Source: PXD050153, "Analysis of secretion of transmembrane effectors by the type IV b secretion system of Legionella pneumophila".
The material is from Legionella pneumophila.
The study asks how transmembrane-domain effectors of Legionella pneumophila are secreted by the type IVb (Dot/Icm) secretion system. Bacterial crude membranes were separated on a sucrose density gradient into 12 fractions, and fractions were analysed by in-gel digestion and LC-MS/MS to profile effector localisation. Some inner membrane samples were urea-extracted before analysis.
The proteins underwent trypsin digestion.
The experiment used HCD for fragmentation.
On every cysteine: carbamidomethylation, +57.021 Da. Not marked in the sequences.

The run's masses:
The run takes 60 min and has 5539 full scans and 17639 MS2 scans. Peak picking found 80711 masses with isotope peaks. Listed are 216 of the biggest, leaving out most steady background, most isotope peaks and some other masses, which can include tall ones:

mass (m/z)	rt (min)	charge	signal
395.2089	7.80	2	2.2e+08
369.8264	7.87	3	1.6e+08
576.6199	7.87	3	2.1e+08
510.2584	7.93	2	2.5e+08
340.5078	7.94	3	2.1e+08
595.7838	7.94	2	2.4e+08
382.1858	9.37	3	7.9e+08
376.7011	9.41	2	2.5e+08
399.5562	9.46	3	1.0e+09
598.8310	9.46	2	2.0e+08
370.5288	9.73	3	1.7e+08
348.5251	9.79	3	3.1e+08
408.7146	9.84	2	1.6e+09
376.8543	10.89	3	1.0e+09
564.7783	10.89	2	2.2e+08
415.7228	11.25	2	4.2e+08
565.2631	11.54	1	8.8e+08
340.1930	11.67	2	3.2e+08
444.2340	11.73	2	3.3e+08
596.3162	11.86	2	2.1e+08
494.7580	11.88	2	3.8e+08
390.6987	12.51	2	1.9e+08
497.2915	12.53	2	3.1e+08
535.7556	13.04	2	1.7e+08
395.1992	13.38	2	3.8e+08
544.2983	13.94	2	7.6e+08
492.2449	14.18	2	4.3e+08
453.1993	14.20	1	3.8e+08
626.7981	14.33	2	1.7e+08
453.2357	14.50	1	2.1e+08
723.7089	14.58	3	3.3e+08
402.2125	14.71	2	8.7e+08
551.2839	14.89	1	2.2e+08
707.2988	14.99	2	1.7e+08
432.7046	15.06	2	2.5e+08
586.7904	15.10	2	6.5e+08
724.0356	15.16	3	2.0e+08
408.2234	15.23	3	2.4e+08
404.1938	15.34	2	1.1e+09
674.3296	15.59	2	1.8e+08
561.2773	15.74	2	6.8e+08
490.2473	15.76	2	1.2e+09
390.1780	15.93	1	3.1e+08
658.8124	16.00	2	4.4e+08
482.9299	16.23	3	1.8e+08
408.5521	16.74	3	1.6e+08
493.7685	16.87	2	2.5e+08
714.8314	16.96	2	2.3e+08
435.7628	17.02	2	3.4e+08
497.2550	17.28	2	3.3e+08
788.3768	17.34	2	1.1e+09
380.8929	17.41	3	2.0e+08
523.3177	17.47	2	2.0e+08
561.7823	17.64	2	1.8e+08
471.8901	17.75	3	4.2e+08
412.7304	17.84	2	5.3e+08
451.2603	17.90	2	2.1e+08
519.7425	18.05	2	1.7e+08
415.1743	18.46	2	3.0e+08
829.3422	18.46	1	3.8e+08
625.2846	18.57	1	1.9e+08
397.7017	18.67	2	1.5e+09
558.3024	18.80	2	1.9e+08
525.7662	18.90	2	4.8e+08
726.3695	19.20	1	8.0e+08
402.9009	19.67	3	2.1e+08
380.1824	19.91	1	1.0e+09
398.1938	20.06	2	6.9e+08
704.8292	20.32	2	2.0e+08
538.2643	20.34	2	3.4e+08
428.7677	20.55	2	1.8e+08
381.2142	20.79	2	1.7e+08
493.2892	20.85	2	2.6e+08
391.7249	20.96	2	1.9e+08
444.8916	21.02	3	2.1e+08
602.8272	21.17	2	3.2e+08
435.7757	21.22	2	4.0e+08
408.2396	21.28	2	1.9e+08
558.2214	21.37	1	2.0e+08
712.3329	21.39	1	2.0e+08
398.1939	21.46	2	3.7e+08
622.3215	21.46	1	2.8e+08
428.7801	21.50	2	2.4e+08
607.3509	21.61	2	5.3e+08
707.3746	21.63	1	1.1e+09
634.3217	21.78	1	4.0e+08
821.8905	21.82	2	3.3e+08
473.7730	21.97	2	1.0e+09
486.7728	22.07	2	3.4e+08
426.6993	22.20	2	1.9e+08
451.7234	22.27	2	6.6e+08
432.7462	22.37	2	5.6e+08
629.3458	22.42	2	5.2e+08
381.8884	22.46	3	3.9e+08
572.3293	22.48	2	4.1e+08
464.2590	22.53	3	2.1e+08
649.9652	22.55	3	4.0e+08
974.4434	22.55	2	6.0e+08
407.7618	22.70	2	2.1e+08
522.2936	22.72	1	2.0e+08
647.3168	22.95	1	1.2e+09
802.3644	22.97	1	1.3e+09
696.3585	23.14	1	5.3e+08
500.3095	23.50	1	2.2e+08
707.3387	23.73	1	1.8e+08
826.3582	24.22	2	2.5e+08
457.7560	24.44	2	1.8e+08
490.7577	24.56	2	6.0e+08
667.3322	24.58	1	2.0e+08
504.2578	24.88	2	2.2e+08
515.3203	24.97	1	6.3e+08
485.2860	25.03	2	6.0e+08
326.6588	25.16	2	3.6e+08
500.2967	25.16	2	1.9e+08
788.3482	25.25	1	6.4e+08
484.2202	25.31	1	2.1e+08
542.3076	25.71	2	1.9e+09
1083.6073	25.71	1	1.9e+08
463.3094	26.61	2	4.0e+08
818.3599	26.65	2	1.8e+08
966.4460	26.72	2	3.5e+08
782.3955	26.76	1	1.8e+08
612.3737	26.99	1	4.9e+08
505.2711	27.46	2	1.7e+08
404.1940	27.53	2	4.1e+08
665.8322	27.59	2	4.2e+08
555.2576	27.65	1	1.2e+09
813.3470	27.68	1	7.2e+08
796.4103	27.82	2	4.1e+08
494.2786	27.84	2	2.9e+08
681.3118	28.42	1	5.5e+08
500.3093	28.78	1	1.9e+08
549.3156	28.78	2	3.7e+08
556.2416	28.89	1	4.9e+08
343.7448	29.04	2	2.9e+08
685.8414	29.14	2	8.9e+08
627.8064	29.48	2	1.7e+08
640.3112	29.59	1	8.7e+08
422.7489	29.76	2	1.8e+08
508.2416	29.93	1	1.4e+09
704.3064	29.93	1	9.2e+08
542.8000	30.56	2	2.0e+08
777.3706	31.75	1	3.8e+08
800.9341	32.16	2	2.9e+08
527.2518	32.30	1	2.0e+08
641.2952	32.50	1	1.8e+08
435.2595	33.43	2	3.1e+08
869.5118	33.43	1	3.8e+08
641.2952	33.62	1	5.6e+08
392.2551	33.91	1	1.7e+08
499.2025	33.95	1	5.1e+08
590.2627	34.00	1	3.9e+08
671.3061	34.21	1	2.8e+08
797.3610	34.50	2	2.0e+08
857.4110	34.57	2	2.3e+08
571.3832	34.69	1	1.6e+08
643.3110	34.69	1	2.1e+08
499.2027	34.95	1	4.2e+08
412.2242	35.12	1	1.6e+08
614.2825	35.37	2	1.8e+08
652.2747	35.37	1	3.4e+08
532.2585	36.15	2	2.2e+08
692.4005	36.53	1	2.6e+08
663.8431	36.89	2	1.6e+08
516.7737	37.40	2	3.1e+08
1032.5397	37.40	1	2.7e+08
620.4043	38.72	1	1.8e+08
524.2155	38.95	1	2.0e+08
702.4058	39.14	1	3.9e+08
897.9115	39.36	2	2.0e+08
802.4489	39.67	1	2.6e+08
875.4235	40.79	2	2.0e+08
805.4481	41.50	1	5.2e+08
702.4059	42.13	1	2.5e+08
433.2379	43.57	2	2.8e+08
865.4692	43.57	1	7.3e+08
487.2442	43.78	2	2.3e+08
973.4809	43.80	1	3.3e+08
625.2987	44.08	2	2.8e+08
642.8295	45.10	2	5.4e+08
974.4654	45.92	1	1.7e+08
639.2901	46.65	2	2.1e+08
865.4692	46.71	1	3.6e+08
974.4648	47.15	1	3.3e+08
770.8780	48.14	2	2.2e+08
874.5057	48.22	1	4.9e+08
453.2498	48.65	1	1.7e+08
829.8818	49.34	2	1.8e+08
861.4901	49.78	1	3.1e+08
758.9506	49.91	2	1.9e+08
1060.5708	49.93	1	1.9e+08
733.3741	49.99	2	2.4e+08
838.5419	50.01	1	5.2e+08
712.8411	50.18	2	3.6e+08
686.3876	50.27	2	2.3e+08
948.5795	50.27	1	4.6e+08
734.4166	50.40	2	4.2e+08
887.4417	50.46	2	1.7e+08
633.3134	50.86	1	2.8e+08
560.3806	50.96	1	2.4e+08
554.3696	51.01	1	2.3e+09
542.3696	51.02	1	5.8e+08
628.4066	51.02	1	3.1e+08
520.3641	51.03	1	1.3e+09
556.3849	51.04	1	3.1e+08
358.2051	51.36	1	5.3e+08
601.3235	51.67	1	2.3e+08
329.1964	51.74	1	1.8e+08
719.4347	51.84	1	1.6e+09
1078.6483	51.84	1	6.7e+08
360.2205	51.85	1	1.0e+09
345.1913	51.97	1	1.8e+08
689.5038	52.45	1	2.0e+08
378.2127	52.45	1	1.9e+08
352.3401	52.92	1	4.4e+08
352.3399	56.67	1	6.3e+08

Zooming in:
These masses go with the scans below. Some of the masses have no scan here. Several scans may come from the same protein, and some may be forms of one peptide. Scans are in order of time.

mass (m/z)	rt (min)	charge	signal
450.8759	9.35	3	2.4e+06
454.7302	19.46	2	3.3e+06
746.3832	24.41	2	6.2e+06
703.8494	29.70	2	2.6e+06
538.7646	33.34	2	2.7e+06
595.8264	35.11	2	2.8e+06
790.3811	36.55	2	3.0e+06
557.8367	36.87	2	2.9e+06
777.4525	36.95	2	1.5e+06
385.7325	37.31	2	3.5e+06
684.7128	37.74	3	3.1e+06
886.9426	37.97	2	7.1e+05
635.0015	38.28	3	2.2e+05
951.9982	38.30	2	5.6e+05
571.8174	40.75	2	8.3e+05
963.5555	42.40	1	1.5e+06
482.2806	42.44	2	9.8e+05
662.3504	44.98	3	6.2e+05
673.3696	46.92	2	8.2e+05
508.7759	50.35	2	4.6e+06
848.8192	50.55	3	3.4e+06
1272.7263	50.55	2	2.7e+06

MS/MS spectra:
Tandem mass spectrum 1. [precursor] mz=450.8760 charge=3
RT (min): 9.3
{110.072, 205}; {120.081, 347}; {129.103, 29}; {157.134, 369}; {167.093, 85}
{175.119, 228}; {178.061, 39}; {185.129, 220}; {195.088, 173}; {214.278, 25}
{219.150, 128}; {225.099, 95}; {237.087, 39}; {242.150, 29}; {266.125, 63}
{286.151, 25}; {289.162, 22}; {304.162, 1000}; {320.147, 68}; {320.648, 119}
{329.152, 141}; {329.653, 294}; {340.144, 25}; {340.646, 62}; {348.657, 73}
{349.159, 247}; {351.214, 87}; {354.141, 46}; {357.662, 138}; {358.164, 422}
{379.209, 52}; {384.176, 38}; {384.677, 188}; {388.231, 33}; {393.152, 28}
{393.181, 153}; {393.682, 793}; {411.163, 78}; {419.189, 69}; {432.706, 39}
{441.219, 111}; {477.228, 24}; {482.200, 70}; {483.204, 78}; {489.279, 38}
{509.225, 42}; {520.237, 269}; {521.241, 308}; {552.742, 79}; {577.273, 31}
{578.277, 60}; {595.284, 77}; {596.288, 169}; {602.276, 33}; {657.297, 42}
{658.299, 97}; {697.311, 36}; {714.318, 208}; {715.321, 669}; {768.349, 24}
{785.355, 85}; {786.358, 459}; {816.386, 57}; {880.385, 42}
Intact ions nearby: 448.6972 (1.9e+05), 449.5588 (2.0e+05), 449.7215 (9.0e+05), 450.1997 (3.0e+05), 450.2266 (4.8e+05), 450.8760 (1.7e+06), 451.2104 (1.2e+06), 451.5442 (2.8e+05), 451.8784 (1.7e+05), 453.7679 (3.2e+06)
Peptide: FVSHDM(ox)ETVNR (0.90)
Protein: Polysaccharide ABC transporter, ATP binding protein (lpg0773, Q5ZXF8)
Fragment annotation: 110.072 [immonium H], 120.081 [immonium F], 175.119 [y1], 219.150 [a2], 289.162 [y2], 388.231 [y3], 477.228 [y8-CH4SO(2+)], 482.200 [b8(2+)], 489.279 [y4], 509.225 [y8(2+)], 552.742 [y9(2+)], 602.276 [y10(2+)], 816.386 [y7-CH4SO], 880.385 [y7]

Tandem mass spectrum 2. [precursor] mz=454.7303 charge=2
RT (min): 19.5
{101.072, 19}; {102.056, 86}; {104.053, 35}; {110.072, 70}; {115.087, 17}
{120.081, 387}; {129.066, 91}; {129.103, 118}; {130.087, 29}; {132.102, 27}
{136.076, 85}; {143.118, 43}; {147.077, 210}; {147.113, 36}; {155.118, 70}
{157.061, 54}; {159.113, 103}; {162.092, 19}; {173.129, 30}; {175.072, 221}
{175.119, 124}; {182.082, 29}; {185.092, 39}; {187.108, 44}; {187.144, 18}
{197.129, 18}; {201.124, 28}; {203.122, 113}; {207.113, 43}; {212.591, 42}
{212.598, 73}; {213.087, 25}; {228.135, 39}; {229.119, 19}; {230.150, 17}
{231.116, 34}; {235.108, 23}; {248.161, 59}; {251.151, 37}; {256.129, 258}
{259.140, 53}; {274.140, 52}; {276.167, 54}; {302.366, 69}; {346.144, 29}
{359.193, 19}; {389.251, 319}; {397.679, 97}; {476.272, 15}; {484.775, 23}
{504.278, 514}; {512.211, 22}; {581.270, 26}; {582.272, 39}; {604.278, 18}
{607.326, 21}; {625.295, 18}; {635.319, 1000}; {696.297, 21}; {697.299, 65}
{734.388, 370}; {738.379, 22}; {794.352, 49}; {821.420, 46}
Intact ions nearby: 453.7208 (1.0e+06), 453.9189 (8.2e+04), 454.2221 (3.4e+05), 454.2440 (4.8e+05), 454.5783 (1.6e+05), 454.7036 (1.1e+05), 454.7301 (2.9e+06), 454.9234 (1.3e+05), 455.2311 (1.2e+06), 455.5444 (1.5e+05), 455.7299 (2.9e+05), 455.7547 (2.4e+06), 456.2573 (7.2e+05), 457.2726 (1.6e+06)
Peptide: SSVMDITR (0.99)
Protein: Polysaccharide ABC transporter, ATP binding protein (lpg0773, Q5ZXF8)
Fragment annotation: 104.053 [immonium M], 147.077 [a2], 157.061 [b2-H2O], 159.113 [SV-CO internal], 175.072 [b2], 175.119 [y1], 187.108 [SV internal], 201.124 [DI-CO internal], 203.122 [VM-CO internal], 229.119 [DI internal], 231.116 [VM internal], 256.129 [b3-H2O], 259.140 [y2-NH3], 274.140 [b3], 276.167 [y2], 346.144 [VMD internal], 389.251 [y3], 504.278 [y4], 635.319 [y5], 734.388 [y6], 821.420 [y7]

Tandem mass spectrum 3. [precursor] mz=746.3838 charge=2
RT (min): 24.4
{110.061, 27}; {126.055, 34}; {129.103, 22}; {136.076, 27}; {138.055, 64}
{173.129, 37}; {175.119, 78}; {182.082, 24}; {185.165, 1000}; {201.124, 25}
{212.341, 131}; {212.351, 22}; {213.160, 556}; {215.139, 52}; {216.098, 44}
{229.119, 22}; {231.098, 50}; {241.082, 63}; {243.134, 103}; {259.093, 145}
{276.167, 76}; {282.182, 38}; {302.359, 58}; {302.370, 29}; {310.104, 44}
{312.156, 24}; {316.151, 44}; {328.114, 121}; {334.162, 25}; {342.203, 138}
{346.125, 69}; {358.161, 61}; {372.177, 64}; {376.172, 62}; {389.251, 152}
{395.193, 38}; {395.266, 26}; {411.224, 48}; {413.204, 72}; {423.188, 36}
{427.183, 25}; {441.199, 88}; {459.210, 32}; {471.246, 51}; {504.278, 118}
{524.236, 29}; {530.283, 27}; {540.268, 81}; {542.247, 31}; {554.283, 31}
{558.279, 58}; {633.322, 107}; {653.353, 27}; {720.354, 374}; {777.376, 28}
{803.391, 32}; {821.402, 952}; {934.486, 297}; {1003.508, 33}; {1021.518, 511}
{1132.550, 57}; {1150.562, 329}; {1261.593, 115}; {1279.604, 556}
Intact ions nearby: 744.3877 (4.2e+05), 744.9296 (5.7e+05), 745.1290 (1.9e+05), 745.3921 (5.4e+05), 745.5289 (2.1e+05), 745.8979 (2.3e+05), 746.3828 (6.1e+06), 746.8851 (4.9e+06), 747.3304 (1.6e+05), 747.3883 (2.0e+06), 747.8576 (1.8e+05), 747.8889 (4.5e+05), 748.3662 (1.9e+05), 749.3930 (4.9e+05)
Peptide: VIEESITSEDITR (0.99)
Protein: DUF4349 domain-containing protein (C3928_05830, A0A2S6F279)
Fragment annotation: 173.129 [SI-CO internal], 175.119 [y1], 185.165 [a2], 201.124 [SI internal], 213.160 [b2], 215.139 [IT internal], 229.119 [DI internal], 231.098 [EE-CO internal], 241.082 [EE-H2O internal], 243.134 [IE internal], 259.093 [EE internal], 276.167 [y2], 328.114 [EES-H2O internal], 342.203 [b3], 346.125 [EES internal], 358.161 [EDI internal], 372.177 [IEE internal], 389.251 [y3], 459.210 [IEES internal], 471.246 [b4], 504.278 [y4], 530.283 [a5], 540.268 [b5-H2O], 558.279 [b5], 633.322 [y5], 653.353 [b6-H2O], 720.354 [y6], 803.391 [y7-H2O], 821.402 [y7], 934.486 [y8], 1003.508 [y9-H2O], 1021.518 [y9], 1132.550 [y10-H2O], 1150.562 [y10], 1261.593 [y11-H2O], 1279.604 [y11]

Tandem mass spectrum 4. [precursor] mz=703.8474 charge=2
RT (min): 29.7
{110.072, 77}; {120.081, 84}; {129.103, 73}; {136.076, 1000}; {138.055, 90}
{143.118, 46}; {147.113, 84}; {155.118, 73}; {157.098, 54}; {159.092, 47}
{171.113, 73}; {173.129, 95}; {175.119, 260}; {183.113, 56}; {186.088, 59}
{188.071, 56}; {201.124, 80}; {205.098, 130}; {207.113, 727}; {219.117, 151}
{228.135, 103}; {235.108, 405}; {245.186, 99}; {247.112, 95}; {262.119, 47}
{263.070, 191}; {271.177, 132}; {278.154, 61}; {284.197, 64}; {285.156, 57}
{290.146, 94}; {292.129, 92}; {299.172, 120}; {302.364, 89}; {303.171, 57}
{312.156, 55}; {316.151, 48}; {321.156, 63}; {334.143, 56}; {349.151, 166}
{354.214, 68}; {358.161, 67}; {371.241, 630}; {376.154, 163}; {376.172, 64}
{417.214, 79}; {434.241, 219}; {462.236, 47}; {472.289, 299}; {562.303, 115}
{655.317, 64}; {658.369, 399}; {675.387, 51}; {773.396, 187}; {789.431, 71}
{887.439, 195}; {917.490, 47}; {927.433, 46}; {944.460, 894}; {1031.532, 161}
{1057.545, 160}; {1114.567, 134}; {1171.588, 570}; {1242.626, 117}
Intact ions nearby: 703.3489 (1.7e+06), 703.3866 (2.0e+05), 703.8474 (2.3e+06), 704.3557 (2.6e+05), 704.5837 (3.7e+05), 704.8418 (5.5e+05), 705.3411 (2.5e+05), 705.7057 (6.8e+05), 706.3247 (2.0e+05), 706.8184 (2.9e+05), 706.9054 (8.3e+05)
Peptide: M(ox)DINQNLGNLMK (0.90)
Protein: Nucleoid-associated protein lpg2755 (lpg2755, Q5ZRX1) (or a close relative)
Fragment annotation: 129.103 [y1-H2O], 147.113 [y1], 263.070 [b2], 278.154 [y2], 312.156 [b3-CH4SO], 376.154 [b3], 562.303 [y5], 675.387 [y6], 789.431 [y7], 917.490 [y8], 1031.532 [y9], 1242.626 [y11-NH3]
Probably co-isolated: YAGGLGNDWTPVR, charge 2, m/z 703.35; its peaks: 175.119 [y1], 235.108 [b2], 292.129 [b3], 349.151 [b4], 371.241 [y3], 462.236 [b5], 472.289 [y4], 658.369 [y5], 773.396 [y6], 887.439 [y7], 944.460 [y8], 1057.545 [y9], 1114.567 [y10], 1171.588 [y11]

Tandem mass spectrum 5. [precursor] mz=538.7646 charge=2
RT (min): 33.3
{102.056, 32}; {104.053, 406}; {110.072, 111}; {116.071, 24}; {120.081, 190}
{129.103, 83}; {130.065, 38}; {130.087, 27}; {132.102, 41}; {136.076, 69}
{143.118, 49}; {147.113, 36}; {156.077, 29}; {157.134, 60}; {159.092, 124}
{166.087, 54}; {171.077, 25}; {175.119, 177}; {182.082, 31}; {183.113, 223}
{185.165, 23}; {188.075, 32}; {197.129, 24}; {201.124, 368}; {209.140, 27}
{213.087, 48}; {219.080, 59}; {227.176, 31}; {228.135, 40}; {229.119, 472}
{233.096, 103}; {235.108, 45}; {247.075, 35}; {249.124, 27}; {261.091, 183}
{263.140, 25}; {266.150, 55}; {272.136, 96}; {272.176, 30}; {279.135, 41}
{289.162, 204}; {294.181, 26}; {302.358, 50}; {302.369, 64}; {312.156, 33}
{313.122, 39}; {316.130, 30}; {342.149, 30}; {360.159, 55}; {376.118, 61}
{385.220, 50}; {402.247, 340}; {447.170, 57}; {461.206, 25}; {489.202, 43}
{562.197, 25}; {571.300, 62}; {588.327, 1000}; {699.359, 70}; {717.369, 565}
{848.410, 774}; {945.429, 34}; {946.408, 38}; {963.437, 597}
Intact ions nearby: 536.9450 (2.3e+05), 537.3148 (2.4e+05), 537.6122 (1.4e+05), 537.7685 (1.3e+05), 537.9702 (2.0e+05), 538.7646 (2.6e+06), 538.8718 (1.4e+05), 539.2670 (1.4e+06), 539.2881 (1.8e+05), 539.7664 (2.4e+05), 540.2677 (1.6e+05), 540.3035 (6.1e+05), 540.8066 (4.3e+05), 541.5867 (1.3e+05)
Peptide: LDMEWINR (0.99)
Protein: Cell division protein FtsX (ftsX, A0A4Q5N9A1)
Fragment annotation: 102.056 [immonium E], 104.053 [immonium M], 159.092 [immonium W], 175.119 [y1], 201.124 [a2], 219.080 [DM-CO internal], 228.135 [IN internal], 229.119 [b2], 233.096 [ME-CO internal], 247.075 [DM internal], 261.091 [ME internal], 272.136 [y2-NH3], 289.162 [y2], 316.130 [EW internal], 342.149 [b3-H2O], 360.159 [b3], 376.118 [DME internal], 385.220 [y3-NH3], 402.247 [y3], 447.170 [MEW internal], 461.206 [a4], 489.202 [b4], 562.197 [DMEW internal], 571.300 [y4-NH3], 588.327 [y4], 699.359 [y5-H2O], 717.369 [y5], 848.410 [y6], 945.429 [y7-H2O], 946.408 [y7-NH3], 963.437 [y7]

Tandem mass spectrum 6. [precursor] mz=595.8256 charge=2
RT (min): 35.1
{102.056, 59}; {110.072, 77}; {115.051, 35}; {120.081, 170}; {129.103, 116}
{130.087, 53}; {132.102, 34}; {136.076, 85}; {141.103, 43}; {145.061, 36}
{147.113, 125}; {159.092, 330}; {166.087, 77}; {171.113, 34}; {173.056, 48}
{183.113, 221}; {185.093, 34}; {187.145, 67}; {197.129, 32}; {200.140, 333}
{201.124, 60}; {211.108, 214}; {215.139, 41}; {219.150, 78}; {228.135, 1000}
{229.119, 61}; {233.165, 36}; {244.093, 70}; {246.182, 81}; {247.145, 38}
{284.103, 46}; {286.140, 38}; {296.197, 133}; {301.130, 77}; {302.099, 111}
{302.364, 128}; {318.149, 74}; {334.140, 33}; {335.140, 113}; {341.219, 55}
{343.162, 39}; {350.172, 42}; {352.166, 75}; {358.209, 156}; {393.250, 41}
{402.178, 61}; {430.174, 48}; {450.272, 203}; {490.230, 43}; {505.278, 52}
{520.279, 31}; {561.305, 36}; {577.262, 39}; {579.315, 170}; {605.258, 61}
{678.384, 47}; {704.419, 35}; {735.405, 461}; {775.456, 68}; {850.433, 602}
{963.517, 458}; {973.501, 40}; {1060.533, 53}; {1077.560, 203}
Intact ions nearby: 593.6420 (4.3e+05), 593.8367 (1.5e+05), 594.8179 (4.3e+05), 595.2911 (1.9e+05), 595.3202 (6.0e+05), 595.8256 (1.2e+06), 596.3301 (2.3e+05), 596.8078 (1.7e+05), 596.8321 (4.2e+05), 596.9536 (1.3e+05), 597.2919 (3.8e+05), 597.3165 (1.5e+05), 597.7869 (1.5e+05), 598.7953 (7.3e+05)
Peptide: INIDGVEGFVK (0.99)
Protein: Mechanosensitive ion channel (JBJ86_03065, A0AAN5SZU3)
Fragment annotation: 102.056 [immonium E], 120.081 [immonium F], 129.103 [y1-H2O], 130.087 [y1-NH3], 145.061 [DG-CO internal], 147.113 [y1], 173.056 [DG internal], 200.140 [a2], 201.124 [ID-CO internal], 211.108 [b2-NH3], 219.150 [FV-CO internal], 228.135 [b2], 229.119 [ID internal], 246.182 [y2], 247.145 [FV internal], 286.140 [IDG internal], 334.140 [EGF internal], 341.219 [b3], 343.162 [NID internal], 393.250 [y3], 450.272 [y4], 561.305 [y5-H2O], 579.315 [y5], 678.384 [y6], 735.405 [y7], 850.433 [y8], 963.517 [y9], 1060.533 [y10-NH3], 1077.560 [y10]

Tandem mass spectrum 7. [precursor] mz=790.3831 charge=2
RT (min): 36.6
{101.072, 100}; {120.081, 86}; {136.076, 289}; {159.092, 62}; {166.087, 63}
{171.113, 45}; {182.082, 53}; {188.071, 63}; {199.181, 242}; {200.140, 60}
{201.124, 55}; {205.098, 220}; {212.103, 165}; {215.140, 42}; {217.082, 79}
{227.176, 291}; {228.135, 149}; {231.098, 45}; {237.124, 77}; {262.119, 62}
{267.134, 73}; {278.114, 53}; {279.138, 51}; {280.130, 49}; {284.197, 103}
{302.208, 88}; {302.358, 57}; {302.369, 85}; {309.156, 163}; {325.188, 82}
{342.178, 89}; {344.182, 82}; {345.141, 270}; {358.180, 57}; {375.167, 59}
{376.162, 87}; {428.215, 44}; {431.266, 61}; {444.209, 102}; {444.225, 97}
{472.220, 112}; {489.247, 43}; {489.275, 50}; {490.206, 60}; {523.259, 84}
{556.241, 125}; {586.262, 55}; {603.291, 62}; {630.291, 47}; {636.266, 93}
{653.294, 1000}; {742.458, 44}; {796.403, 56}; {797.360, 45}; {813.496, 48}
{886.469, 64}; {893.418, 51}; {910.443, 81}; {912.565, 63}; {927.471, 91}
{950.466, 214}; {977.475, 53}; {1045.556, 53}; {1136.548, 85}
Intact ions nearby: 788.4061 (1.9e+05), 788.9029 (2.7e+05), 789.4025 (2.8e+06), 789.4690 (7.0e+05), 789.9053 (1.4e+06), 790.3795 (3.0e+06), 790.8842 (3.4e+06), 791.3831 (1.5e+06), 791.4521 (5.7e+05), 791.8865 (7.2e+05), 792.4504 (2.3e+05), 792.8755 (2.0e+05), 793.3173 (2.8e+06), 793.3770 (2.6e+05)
Peptide: SEQVWPSDKPM(ox)IF (0.90)
Protein: Polysaccharide ABC transporter, ATP binding protein (lpg0773, Q5ZXF8)
Fragment annotation: 101.072 [immonium Q], 120.081 [immonium F], 159.092 [immonium W], 166.087 [y1], 217.082 [b2], 345.141 [b3], 444.209 [b4], 523.259 [y4], 630.291 [b5], 886.469 [y8-CH4SO], 950.466 [y8], 1136.548 [y9]

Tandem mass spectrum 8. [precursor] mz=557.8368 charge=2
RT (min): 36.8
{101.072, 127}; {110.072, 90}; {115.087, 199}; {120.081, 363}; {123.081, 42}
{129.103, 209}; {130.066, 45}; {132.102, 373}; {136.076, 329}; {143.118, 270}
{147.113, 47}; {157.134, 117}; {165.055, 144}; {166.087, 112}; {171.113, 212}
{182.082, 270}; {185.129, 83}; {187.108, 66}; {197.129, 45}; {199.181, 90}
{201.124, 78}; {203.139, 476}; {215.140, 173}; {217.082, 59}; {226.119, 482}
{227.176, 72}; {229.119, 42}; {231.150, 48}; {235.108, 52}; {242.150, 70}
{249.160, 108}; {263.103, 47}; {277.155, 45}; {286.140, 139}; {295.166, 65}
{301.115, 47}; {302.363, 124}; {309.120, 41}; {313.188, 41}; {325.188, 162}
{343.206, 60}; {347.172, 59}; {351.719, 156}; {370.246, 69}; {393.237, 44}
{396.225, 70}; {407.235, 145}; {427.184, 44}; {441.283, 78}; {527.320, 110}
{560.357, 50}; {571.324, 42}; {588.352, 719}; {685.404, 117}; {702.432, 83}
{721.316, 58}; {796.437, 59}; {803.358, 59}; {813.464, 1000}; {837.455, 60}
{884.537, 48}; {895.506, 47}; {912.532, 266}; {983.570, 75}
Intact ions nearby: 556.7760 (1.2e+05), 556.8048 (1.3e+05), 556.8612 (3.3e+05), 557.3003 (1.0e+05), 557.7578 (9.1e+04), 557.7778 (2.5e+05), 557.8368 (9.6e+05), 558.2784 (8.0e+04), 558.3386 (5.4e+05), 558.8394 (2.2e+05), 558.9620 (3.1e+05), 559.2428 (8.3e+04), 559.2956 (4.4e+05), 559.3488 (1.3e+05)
Peptide: KLQAFPQVAL (0.99)
Protein: Cell division protein FtsX (ftsX, A0A4Q5N9A1)
Fragment annotation: 101.072 [immonium Q], 120.081 [immonium F], 132.102 [y1], 143.118 [VA-CO internal], 171.113 [VA internal], 185.129 [y2-H2O], 203.139 [y2], 226.119 [PQ internal], 242.150 [LQ internal], 313.188 [LQA internal], 325.188 [PQV internal], 343.206 [b6(2+)], 347.172 [QAF internal], 370.246 [b3], 396.225 [PQVA internal], 407.235 [b7(2+)], 441.283 [b4], 527.320 [y5], 560.357 [a5], 571.324 [b5-NH3], 588.352 [b5], 685.404 [b6], 796.437 [b7-NH3], 813.464 [b7], 884.537 [a8], 895.506 [b8-NH3], 912.532 [b8], 983.570 [b9]

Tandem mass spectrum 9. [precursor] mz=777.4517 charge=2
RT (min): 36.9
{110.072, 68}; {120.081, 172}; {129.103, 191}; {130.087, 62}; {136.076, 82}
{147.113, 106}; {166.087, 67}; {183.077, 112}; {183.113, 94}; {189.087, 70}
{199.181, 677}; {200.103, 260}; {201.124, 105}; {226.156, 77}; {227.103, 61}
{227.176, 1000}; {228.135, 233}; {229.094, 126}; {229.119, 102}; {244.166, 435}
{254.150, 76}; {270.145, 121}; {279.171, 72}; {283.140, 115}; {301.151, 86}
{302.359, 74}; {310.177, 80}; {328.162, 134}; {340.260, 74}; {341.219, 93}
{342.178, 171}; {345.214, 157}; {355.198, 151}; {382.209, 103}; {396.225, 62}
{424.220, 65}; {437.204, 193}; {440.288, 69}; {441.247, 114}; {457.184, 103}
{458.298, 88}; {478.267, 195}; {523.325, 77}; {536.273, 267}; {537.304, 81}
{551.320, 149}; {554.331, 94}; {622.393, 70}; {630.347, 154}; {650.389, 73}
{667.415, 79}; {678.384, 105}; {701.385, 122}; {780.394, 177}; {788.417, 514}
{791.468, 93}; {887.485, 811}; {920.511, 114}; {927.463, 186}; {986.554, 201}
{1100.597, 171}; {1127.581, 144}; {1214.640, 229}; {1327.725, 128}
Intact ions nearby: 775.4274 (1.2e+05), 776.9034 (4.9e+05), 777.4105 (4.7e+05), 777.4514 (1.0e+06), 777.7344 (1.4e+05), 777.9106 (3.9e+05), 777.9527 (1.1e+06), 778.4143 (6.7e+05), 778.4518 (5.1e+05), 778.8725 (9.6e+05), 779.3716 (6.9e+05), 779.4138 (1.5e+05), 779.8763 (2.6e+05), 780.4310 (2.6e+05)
Peptide: ILLNNVVSAGDLTPK (0.99)
Protein: NAD-glutamate dehydrogenase (JBJ86_02955, A0AAN5PHI2)
Fragment annotation: 129.103 [y1-H2O], 130.087 [y1-NH3], 147.113 [y1], 199.181 [a2], 201.124 [DL-CO internal], 226.156 [y2-H2O], 227.176 [b2], 228.135 [LN internal], 229.094 [NN internal], 229.119 [DL internal], 244.166 [y2], 328.162 [NNV internal], 340.260 [b3], 341.219 [LLN internal], 342.178 [LNN internal], 345.214 [y3], 440.288 [y4-H2O], 441.247 [LNNV internal], 458.298 [y4], 551.320 [b5-NH3], 630.347 [y6], 650.389 [b6-NH3], 667.415 [b6], 701.385 [y7], 788.417 [y8], 887.485 [y9], 986.554 [y10], 1100.597 [y11], 1214.640 [y12], 1327.725 [y13]

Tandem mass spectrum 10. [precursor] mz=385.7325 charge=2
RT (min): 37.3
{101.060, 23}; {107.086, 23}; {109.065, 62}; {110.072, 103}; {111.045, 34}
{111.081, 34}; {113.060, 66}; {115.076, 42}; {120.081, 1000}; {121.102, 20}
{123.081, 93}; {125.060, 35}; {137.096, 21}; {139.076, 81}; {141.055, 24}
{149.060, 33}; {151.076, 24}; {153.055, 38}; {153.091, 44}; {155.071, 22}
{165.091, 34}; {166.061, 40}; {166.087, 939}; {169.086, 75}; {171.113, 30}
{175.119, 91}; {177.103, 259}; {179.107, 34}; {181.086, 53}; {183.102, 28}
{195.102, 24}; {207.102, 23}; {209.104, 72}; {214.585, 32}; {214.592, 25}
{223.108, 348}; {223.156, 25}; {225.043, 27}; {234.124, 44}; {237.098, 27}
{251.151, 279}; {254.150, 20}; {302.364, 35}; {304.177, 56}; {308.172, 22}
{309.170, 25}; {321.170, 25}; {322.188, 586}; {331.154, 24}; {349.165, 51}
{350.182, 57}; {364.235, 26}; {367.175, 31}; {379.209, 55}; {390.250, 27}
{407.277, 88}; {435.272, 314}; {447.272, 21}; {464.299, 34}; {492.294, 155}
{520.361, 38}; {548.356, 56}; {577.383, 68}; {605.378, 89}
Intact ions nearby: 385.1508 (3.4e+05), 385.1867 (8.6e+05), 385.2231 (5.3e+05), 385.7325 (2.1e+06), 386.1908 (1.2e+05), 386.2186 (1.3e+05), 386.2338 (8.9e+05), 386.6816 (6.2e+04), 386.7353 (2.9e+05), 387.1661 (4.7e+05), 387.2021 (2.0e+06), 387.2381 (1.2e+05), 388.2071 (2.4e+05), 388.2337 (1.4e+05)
Peptide: LHAILGF (0.95)
Protein: Cell division protein FtsX (ftsX, A0A4Q5N9A1)
Fragment annotation: 110.072 [immonium H], 120.081 [immonium F], 166.087 [y1], 171.113 [LG internal], 209.104 [HA internal], 223.108 [y2], 223.156 [a2], 251.151 [b2], 304.177 [b3-H2O], 322.188 [b3], 407.277 [a4], 435.272 [b4], 520.361 [a5], 548.356 [b5], 577.383 [a6], 605.378 [b6]

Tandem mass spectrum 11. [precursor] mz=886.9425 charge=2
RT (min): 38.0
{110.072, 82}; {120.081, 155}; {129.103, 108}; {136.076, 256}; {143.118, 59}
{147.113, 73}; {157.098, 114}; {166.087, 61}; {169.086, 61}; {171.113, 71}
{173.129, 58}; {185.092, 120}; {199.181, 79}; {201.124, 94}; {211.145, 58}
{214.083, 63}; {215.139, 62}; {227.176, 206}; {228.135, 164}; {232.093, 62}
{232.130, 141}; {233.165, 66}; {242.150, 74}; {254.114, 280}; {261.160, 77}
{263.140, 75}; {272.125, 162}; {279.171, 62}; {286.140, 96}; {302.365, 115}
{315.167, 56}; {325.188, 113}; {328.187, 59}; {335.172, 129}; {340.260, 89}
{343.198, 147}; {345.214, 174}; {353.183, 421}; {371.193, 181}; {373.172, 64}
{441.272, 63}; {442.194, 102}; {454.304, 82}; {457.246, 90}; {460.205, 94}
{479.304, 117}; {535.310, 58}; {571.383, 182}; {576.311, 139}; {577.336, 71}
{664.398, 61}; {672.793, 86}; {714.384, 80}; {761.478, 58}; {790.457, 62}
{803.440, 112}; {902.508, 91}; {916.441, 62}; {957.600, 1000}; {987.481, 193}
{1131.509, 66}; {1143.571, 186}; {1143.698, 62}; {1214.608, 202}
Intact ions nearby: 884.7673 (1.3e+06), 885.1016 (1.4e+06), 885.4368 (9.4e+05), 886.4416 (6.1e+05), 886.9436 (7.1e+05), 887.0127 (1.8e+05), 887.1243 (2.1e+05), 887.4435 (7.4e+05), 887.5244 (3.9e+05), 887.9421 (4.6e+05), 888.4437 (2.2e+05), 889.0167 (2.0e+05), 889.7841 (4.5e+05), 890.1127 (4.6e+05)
Peptide: SSGLDVAGVASDTGVYFK (0.99)
Protein: Mevalonate kinase (JBJ86_09705, A0AAN5PK07)
Fragment annotation: 120.081 [immonium F], 129.103 [y1-H2O], 136.076 [immonium Y], 147.113 [y1], 214.083 [b3-H2O], 228.135 [VAG internal], 232.093 [b3], 286.140 [GLD internal], 315.167 [GVAS internal], 328.187 [LDV internal], 373.172 [SGLD internal], 442.194 [b5-H2O], 457.246 [y3], 460.205 [b5], 714.384 [y6], 916.441 [y8], 987.481 [y9], 1143.571 [y11], 1214.608 [y12]

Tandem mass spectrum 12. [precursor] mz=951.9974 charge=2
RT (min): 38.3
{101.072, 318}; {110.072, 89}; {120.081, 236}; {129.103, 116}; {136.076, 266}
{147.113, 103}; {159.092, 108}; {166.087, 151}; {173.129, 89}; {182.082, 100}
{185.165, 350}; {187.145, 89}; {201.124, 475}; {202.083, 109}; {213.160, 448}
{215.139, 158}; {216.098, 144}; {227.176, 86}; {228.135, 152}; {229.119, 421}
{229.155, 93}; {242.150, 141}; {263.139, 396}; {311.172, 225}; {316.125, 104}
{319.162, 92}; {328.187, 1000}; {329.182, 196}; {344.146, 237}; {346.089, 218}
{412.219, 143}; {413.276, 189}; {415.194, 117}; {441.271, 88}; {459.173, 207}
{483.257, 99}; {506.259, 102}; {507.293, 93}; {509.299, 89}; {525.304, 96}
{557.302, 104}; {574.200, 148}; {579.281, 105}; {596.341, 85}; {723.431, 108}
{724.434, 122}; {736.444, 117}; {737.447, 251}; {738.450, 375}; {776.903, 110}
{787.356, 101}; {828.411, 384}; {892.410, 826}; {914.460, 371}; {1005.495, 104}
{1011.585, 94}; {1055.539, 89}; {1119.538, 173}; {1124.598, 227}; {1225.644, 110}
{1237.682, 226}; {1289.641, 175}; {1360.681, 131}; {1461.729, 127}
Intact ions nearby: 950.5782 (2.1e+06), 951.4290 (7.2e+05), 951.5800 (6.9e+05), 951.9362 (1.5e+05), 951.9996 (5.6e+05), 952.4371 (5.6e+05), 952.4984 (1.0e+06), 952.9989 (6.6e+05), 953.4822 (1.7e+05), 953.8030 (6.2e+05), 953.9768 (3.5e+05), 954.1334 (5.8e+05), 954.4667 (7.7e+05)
Peptide: ISQLTAGLNIPTDLM(ox)GDK (0.99)
Protein: Nucleoid-associated protein lpg2755 (lpg2755, Q5ZRX1)
Fragment annotation: 101.072 [immonium Q], 129.103 [y1-H2O], 147.113 [y1], 173.129 [a2], 201.124 [b2], 242.150 [AGL internal], 311.172 [b3-H2O], 319.162 [y3], 329.182 [b3], 525.304 [b5-H2O], 579.281 [y5], 596.341 [b6-H2O], 828.411 [y8-CH4SO], 892.410 [y8], 1005.495 [y9], 1011.585 [b10], 1055.539 [y10-CH4SO], 1119.538 [y10], 1225.644 [y12-CH4SO], 1289.641 [y12], 1360.681 [y13], 1461.729 [y14]

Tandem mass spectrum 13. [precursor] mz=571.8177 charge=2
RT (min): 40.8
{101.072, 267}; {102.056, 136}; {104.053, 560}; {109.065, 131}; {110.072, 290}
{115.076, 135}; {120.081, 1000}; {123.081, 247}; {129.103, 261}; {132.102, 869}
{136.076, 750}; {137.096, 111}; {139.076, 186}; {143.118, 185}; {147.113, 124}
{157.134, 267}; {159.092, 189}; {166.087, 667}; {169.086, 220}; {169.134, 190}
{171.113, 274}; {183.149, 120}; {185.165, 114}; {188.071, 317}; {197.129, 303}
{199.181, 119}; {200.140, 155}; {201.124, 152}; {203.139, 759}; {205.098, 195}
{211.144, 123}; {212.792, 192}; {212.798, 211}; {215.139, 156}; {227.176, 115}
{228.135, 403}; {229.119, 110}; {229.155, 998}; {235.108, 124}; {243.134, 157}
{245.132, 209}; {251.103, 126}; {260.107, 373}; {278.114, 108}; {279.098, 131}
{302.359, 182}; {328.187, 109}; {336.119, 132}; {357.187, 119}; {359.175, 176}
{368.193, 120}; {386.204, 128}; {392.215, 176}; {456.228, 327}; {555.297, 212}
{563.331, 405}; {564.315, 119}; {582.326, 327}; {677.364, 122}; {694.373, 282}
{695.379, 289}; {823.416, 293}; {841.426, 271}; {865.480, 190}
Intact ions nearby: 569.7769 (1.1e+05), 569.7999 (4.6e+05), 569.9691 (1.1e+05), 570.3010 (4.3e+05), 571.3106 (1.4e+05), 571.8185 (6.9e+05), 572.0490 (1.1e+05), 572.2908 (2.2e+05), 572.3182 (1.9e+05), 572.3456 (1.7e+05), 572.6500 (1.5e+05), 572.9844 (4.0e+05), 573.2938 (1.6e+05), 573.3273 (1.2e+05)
Peptide: LNGTPVMQVAL (0.99)
Protein: LssZ protein (lssZ, Q83XK9)
Fragment annotation: 101.072 [immonium Q], 104.053 [immonium M], 132.102 [y1], 200.140 [a2], 203.139 [y2], 228.135 [b2], 359.175 [VMQ internal], 368.193 [b4-H2O], 386.204 [b4], 456.228 [PVMQ internal], 555.297 [PVMQV internal], 564.315 [b6-H2O], 582.326 [b6], 823.416 [b8-H2O], 841.426 [b8]

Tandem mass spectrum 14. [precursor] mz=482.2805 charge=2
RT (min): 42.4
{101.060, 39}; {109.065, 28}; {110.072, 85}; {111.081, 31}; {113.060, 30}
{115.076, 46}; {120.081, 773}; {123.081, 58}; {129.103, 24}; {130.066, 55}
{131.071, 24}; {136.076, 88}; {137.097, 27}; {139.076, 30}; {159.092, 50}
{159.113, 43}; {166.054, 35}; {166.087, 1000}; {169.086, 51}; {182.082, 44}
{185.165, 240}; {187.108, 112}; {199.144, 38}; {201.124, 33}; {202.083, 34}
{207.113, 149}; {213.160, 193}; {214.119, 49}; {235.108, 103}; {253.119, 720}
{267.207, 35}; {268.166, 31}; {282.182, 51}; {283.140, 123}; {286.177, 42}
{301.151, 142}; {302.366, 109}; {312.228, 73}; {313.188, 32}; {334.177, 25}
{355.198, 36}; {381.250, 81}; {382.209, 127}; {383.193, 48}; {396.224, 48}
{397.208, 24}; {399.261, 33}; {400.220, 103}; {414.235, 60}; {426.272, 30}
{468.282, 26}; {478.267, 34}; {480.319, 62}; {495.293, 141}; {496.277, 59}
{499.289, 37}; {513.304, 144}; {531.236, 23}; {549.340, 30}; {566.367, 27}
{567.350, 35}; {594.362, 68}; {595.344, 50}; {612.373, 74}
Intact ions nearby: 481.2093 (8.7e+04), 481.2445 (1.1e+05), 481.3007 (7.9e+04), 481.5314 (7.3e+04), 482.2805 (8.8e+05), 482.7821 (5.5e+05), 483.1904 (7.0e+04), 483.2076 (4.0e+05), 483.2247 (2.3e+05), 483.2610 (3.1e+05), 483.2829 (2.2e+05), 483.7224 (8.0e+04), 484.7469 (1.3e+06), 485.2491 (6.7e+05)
Peptide: LVVNSVVSF (0.99)
Protein: Polysaccharide ABC transporter, ATP binding protein (lpg0773, Q5ZXF8)
Fragment annotation: 120.081 [immonium F], 159.113 [SV-CO internal], 166.087 [y1], 185.165 [a2], 187.108 [SV internal], 199.144 [VV internal], 202.083 [NS internal], 213.160 [b2], 214.119 [VN internal], 235.108 [y2-H2O], 253.119 [y2], 268.166 [SVV-H2O internal], 283.140 [VNS-H2O internal], 286.177 [SVV internal], 301.151 [VNS internal], 312.228 [b3], 313.188 [VVN internal], 334.177 [y3-H2O], 400.220 [VVNS internal], 426.272 [b4], 495.293 [b5-H2O], 496.277 [b5-NH3], 513.304 [b5], 594.362 [b6-H2O], 595.344 [b6-NH3], 612.373 [b6]

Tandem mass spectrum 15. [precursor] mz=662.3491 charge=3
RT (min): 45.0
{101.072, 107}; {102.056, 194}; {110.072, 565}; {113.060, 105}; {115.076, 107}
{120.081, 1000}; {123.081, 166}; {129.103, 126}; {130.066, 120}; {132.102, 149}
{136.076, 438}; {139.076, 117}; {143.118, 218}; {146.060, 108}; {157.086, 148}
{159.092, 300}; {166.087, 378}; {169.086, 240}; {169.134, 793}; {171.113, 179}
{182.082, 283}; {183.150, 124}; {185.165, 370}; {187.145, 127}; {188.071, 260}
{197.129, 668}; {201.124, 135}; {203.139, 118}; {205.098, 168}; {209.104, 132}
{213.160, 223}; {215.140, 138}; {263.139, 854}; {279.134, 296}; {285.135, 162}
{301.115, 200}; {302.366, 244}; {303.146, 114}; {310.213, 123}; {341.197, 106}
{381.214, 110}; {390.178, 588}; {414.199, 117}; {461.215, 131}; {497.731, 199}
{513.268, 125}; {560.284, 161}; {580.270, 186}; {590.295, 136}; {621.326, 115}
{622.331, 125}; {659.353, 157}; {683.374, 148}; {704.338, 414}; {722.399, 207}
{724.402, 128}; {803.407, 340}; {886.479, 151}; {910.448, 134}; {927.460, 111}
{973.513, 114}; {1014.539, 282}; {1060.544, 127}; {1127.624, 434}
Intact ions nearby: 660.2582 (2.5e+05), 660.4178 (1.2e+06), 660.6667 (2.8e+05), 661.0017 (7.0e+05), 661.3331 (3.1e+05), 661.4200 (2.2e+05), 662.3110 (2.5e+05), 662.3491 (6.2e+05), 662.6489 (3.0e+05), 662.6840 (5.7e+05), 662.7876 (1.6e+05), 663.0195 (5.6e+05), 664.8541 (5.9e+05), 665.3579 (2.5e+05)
Peptide: QINNAEYIALSKEEFSK as its M+1 isotope (0.35); something else (0.65)
Protein: Murein L,D-transpeptidase catalytic domain family protein (JBJ86_10555, A0AAN5PI02), if the peptide is right
Fragment annotation: 101.072 [a1], 102.056 [immonium E], 120.081 [immonium F], 129.103 [y1-H2O], 136.076 [immonium Y], 381.214 [y3], 910.448 [b16-H2O(2+)]

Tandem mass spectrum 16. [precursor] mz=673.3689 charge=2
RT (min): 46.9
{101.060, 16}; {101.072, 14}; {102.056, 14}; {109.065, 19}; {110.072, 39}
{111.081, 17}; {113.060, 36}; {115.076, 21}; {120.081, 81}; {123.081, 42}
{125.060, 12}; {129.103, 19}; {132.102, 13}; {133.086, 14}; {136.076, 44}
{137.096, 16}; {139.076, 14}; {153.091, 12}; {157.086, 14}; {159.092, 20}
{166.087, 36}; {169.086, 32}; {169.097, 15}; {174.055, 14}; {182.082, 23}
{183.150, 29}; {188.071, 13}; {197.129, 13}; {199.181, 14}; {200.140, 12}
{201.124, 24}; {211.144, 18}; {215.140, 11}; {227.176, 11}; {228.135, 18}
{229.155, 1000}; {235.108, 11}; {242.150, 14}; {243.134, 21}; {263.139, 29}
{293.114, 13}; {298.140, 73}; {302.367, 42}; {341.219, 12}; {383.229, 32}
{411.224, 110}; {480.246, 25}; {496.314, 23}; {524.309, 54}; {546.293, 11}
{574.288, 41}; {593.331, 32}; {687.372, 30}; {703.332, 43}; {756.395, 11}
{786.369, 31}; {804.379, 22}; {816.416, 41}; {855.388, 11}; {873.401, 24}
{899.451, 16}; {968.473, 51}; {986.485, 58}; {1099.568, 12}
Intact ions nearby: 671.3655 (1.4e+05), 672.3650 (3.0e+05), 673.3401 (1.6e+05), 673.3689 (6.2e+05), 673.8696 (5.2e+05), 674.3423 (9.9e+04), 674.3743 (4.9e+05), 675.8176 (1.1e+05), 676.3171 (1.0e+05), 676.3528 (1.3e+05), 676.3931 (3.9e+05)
Peptide: IPAEIYETSIPL (0.99)
Protein: Proton/sodium-glutamate symport protein (lpg0718, Q5ZXL3)
Fragment annotation: 102.056 [immonium E], 132.102 [y1], 136.076 [immonium Y], 169.097 [PA internal], 183.150 [a2], 201.124 [SI internal], 211.144 [b2], 215.140 [EI-CO internal], 229.155 [y2], 243.134 [EI internal], 293.114 [YE internal], 298.140 [PAE internal], 383.229 [a4], 411.224 [b4], 496.314 [a5], 524.309 [b5], 574.288 [PAEIY internal], 687.372 [b6], 703.332 [PAEIYE internal], 816.416 [b7], 899.451 [b8-H2O], 986.485 [b9-H2O], 1099.568 [b10-H2O]

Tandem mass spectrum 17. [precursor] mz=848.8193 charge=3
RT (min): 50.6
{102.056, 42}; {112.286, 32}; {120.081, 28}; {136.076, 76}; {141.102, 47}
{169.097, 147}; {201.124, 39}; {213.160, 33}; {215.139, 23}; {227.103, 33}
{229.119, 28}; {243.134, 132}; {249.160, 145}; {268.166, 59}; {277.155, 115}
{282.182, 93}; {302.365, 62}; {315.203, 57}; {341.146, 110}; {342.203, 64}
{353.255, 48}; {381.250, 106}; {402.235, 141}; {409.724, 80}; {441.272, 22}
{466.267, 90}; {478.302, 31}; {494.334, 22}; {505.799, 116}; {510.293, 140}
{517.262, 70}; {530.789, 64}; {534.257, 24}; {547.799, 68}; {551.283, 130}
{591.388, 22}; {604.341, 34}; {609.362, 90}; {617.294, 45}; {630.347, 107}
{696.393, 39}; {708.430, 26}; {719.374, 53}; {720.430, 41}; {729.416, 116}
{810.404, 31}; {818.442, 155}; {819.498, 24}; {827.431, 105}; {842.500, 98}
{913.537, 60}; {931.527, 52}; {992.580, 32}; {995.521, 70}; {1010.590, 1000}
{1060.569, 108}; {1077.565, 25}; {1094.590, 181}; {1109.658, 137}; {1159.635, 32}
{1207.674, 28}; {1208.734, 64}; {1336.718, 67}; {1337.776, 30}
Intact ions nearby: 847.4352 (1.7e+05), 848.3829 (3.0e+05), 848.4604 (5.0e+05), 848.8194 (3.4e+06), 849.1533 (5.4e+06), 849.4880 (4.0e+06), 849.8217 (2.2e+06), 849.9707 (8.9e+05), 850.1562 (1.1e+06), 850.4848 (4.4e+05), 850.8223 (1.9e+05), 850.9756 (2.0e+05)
Peptide: YLPENPLPAVIEVVPALVIDSPAK (0.99)
Protein: Cell division protein FtsX (ftsX, A0A4Q5N9A1)
Fragment annotation: 102.056 [immonium E], 136.076 [immonium Y], 141.102 [PA-CO internal], 169.097 [PA internal], 201.124 [y2-NH3], 213.160 [VI internal], 215.139 [IE-CO internal], 227.103 [PE internal], 229.119 [EV internal], 243.134 [IE internal], 249.160 [a2], 268.166 [PAV internal], 277.155 [b2], 282.182 [LPA internal], 315.203 [y3], 341.146 [PEN internal], 342.203 [VIE internal], 381.250 [LPAV internal], 402.235 [y4], 441.272 [VIEV internal], 478.302 [PLPAV internal], 494.334 [PALVI internal], 505.799 [y10(2+)], 510.293 [PAVIE internal], 517.262 [y5], 551.283 [PENPL internal], 591.388 [PLPAVI internal], 609.362 [PAVIEV internal], 617.294 [b5], 630.347 [y6], 729.416 [y7], 810.404 [b7-NH3], 827.431 [b7], 842.500 [y8], 913.537 [y9], 992.580 [y10-H2O], 995.521 [b9], 1010.590 [y10], 1077.565 [b10-NH3], 1094.590 [b10], 1109.658 [y11], 1207.674 [b11], 1208.734 [y12], 1336.718 [b12], 1337.776 [y13]

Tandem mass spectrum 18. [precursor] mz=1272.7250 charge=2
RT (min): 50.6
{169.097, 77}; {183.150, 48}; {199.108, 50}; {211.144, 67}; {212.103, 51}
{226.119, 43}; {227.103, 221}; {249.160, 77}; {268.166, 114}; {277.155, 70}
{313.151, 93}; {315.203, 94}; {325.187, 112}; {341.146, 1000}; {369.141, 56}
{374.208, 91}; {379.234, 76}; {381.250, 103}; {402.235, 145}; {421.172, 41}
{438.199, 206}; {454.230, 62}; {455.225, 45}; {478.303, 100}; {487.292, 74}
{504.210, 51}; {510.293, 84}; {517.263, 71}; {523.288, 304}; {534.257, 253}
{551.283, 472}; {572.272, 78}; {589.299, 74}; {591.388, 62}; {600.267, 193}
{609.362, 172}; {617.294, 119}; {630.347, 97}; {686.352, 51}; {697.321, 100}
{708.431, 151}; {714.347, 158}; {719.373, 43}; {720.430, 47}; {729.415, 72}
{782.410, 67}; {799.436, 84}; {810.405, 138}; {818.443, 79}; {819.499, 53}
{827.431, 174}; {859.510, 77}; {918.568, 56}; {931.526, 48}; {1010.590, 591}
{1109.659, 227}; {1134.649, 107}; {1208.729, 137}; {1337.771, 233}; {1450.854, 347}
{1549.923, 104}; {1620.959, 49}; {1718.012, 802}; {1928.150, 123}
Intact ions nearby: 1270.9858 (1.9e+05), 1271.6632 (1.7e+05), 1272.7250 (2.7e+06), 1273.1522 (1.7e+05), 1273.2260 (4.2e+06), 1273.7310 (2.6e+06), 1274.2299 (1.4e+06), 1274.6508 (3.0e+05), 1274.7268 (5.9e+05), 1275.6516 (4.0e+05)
Same neutral mass as scan 17, in a different charge state and at about the same time. Recurring here: that scan's y4, y5, y6, y7, y10, y11, y12 and y13.
Peptide: YLPENPLPAVIEVVPALVIDSPAK (0.99)
Protein: Cell division protein FtsX (ftsX, A0A4Q5N9A1)
Fragment annotation: 169.097 [PA internal], 183.150 [LP-CO internal], 199.108 [PE-CO internal], 211.144 [LP internal], 212.103 [NP internal], 227.103 [PE internal], 249.160 [a2], 268.166 [PAV internal], 277.155 [b2], 315.203 [y3], 325.187 [NPL internal], 341.146 [PEN internal], 374.208 [b3], 379.234 [PLPA internal], 381.250 [LPAV internal], 402.235 [y4], 438.199 [PENP internal], 454.230 [LPEN internal], 478.303 [PLPAV internal], 510.293 [PAVIE internal], 517.263 [y5], 551.283 [PENPL internal], 589.299 [a5], 591.388 [PLPAVI internal], 600.267 [b5-NH3], 609.362 [PAVIEV internal], 617.294 [b5], 630.347 [y6], 686.352 [a6], 697.321 [b6-NH3], 714.347 [b6], 729.415 [y7], 799.436 [a7], 810.405 [b7-NH3], 827.431 [b7], 859.510 [y17(2+)], 1010.590 [y10], 1109.659 [y11], 1134.649 [y22(2+)], 1208.729 [y12], 1337.771 [y13], 1450.854 [y14], 1549.923 [y15], 1620.959 [y16], 1718.012 [y17], 1928.150 [y19]

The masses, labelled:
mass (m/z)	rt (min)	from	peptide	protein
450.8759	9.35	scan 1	FVSHDM(ox)ETVNR	Polysaccharide ABC transporter, ATP binding protein (Q5ZXF8)
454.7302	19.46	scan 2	SSVMDITR	Polysaccharide ABC transporter, ATP binding protein (Q5ZXF8)
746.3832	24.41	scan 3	VIEESITSEDITR	DUF4349 domain-containing protein (A0A2S6F279)
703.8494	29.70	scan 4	M(ox)DINQNLGNLMK	lpg2755 (or a close relative)
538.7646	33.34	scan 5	LDMEWINR	ftsX
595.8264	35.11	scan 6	INIDGVEGFVK	Mechanosensitive ion channel (A0AAN5SZU3)
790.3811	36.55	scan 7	SEQVWPSDKPM(ox)IF	Polysaccharide ABC transporter, ATP binding protein (Q5ZXF8)
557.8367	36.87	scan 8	KLQAFPQVAL	ftsX
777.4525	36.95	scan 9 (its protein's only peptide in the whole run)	ILLNNVVSAGDLTPK	NAD-glutamate dehydrogenase (A0AAN5PHI2) (rests on one peptide)
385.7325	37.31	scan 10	LHAILGF	ftsX
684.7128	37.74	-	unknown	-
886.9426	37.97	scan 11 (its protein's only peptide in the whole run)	SSGLDVAGVASDTGVYFK	Mevalonate kinase (A0AAN5PK07) (rests on one peptide)
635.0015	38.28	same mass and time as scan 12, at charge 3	ISQLTAGLNIPTDLM(ox)GDK	lpg2755
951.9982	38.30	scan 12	ISQLTAGLNIPTDLM(ox)GDK	lpg2755
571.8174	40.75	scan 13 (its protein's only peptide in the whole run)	LNGTPVMQVAL	lssZ (rests on one peptide)
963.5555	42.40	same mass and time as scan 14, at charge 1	LVVNSVVSF	Polysaccharide ABC transporter, ATP binding protein (Q5ZXF8)
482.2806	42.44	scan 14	LVVNSVVSF	Polysaccharide ABC transporter, ATP binding protein (Q5ZXF8)
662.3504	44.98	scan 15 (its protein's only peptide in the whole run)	QINNAEYIALSKEEFSK as its M+1 isotope (only a guess)	Murein L,D-transpeptidase catalytic domain family protein (A0AAN5PI02), if the peptide is right (rests on one peptide)
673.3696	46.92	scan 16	IPAEIYETSIPL	Proton/sodium-glutamate symport protein (Q5ZXL3)
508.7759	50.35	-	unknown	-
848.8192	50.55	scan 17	YLPENPLPAVIEVVPALVIDSPAK	ftsX
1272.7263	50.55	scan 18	YLPENPLPAVIEVVPALVIDSPAK	ftsX

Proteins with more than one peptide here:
- Scans 1, 2, 7 and 14: 4 peptides of Polysaccharide ABC transporter, ATP binding protein (lpg0773, Q5ZXF8). These scans cover residues 239-249, 276-283, 294-306 and 415-423 of its 474 residues.
- Scans 4 and 12: 2 peptides of Nucleoid-associated protein lpg2755 (lpg2755, Q5ZRX1). These scans cover residues 1-12 and 92-109 of its 112 residues. 1 of the peptides could also come from a close relative.
- Scans 5, 8, 10, 17 and 18: 4 peptides of Cell division protein FtsX (ftsX, A0A4Q5N9A1). These scans cover residues 120-143, 150-159 and 162-176 of its 309 residues.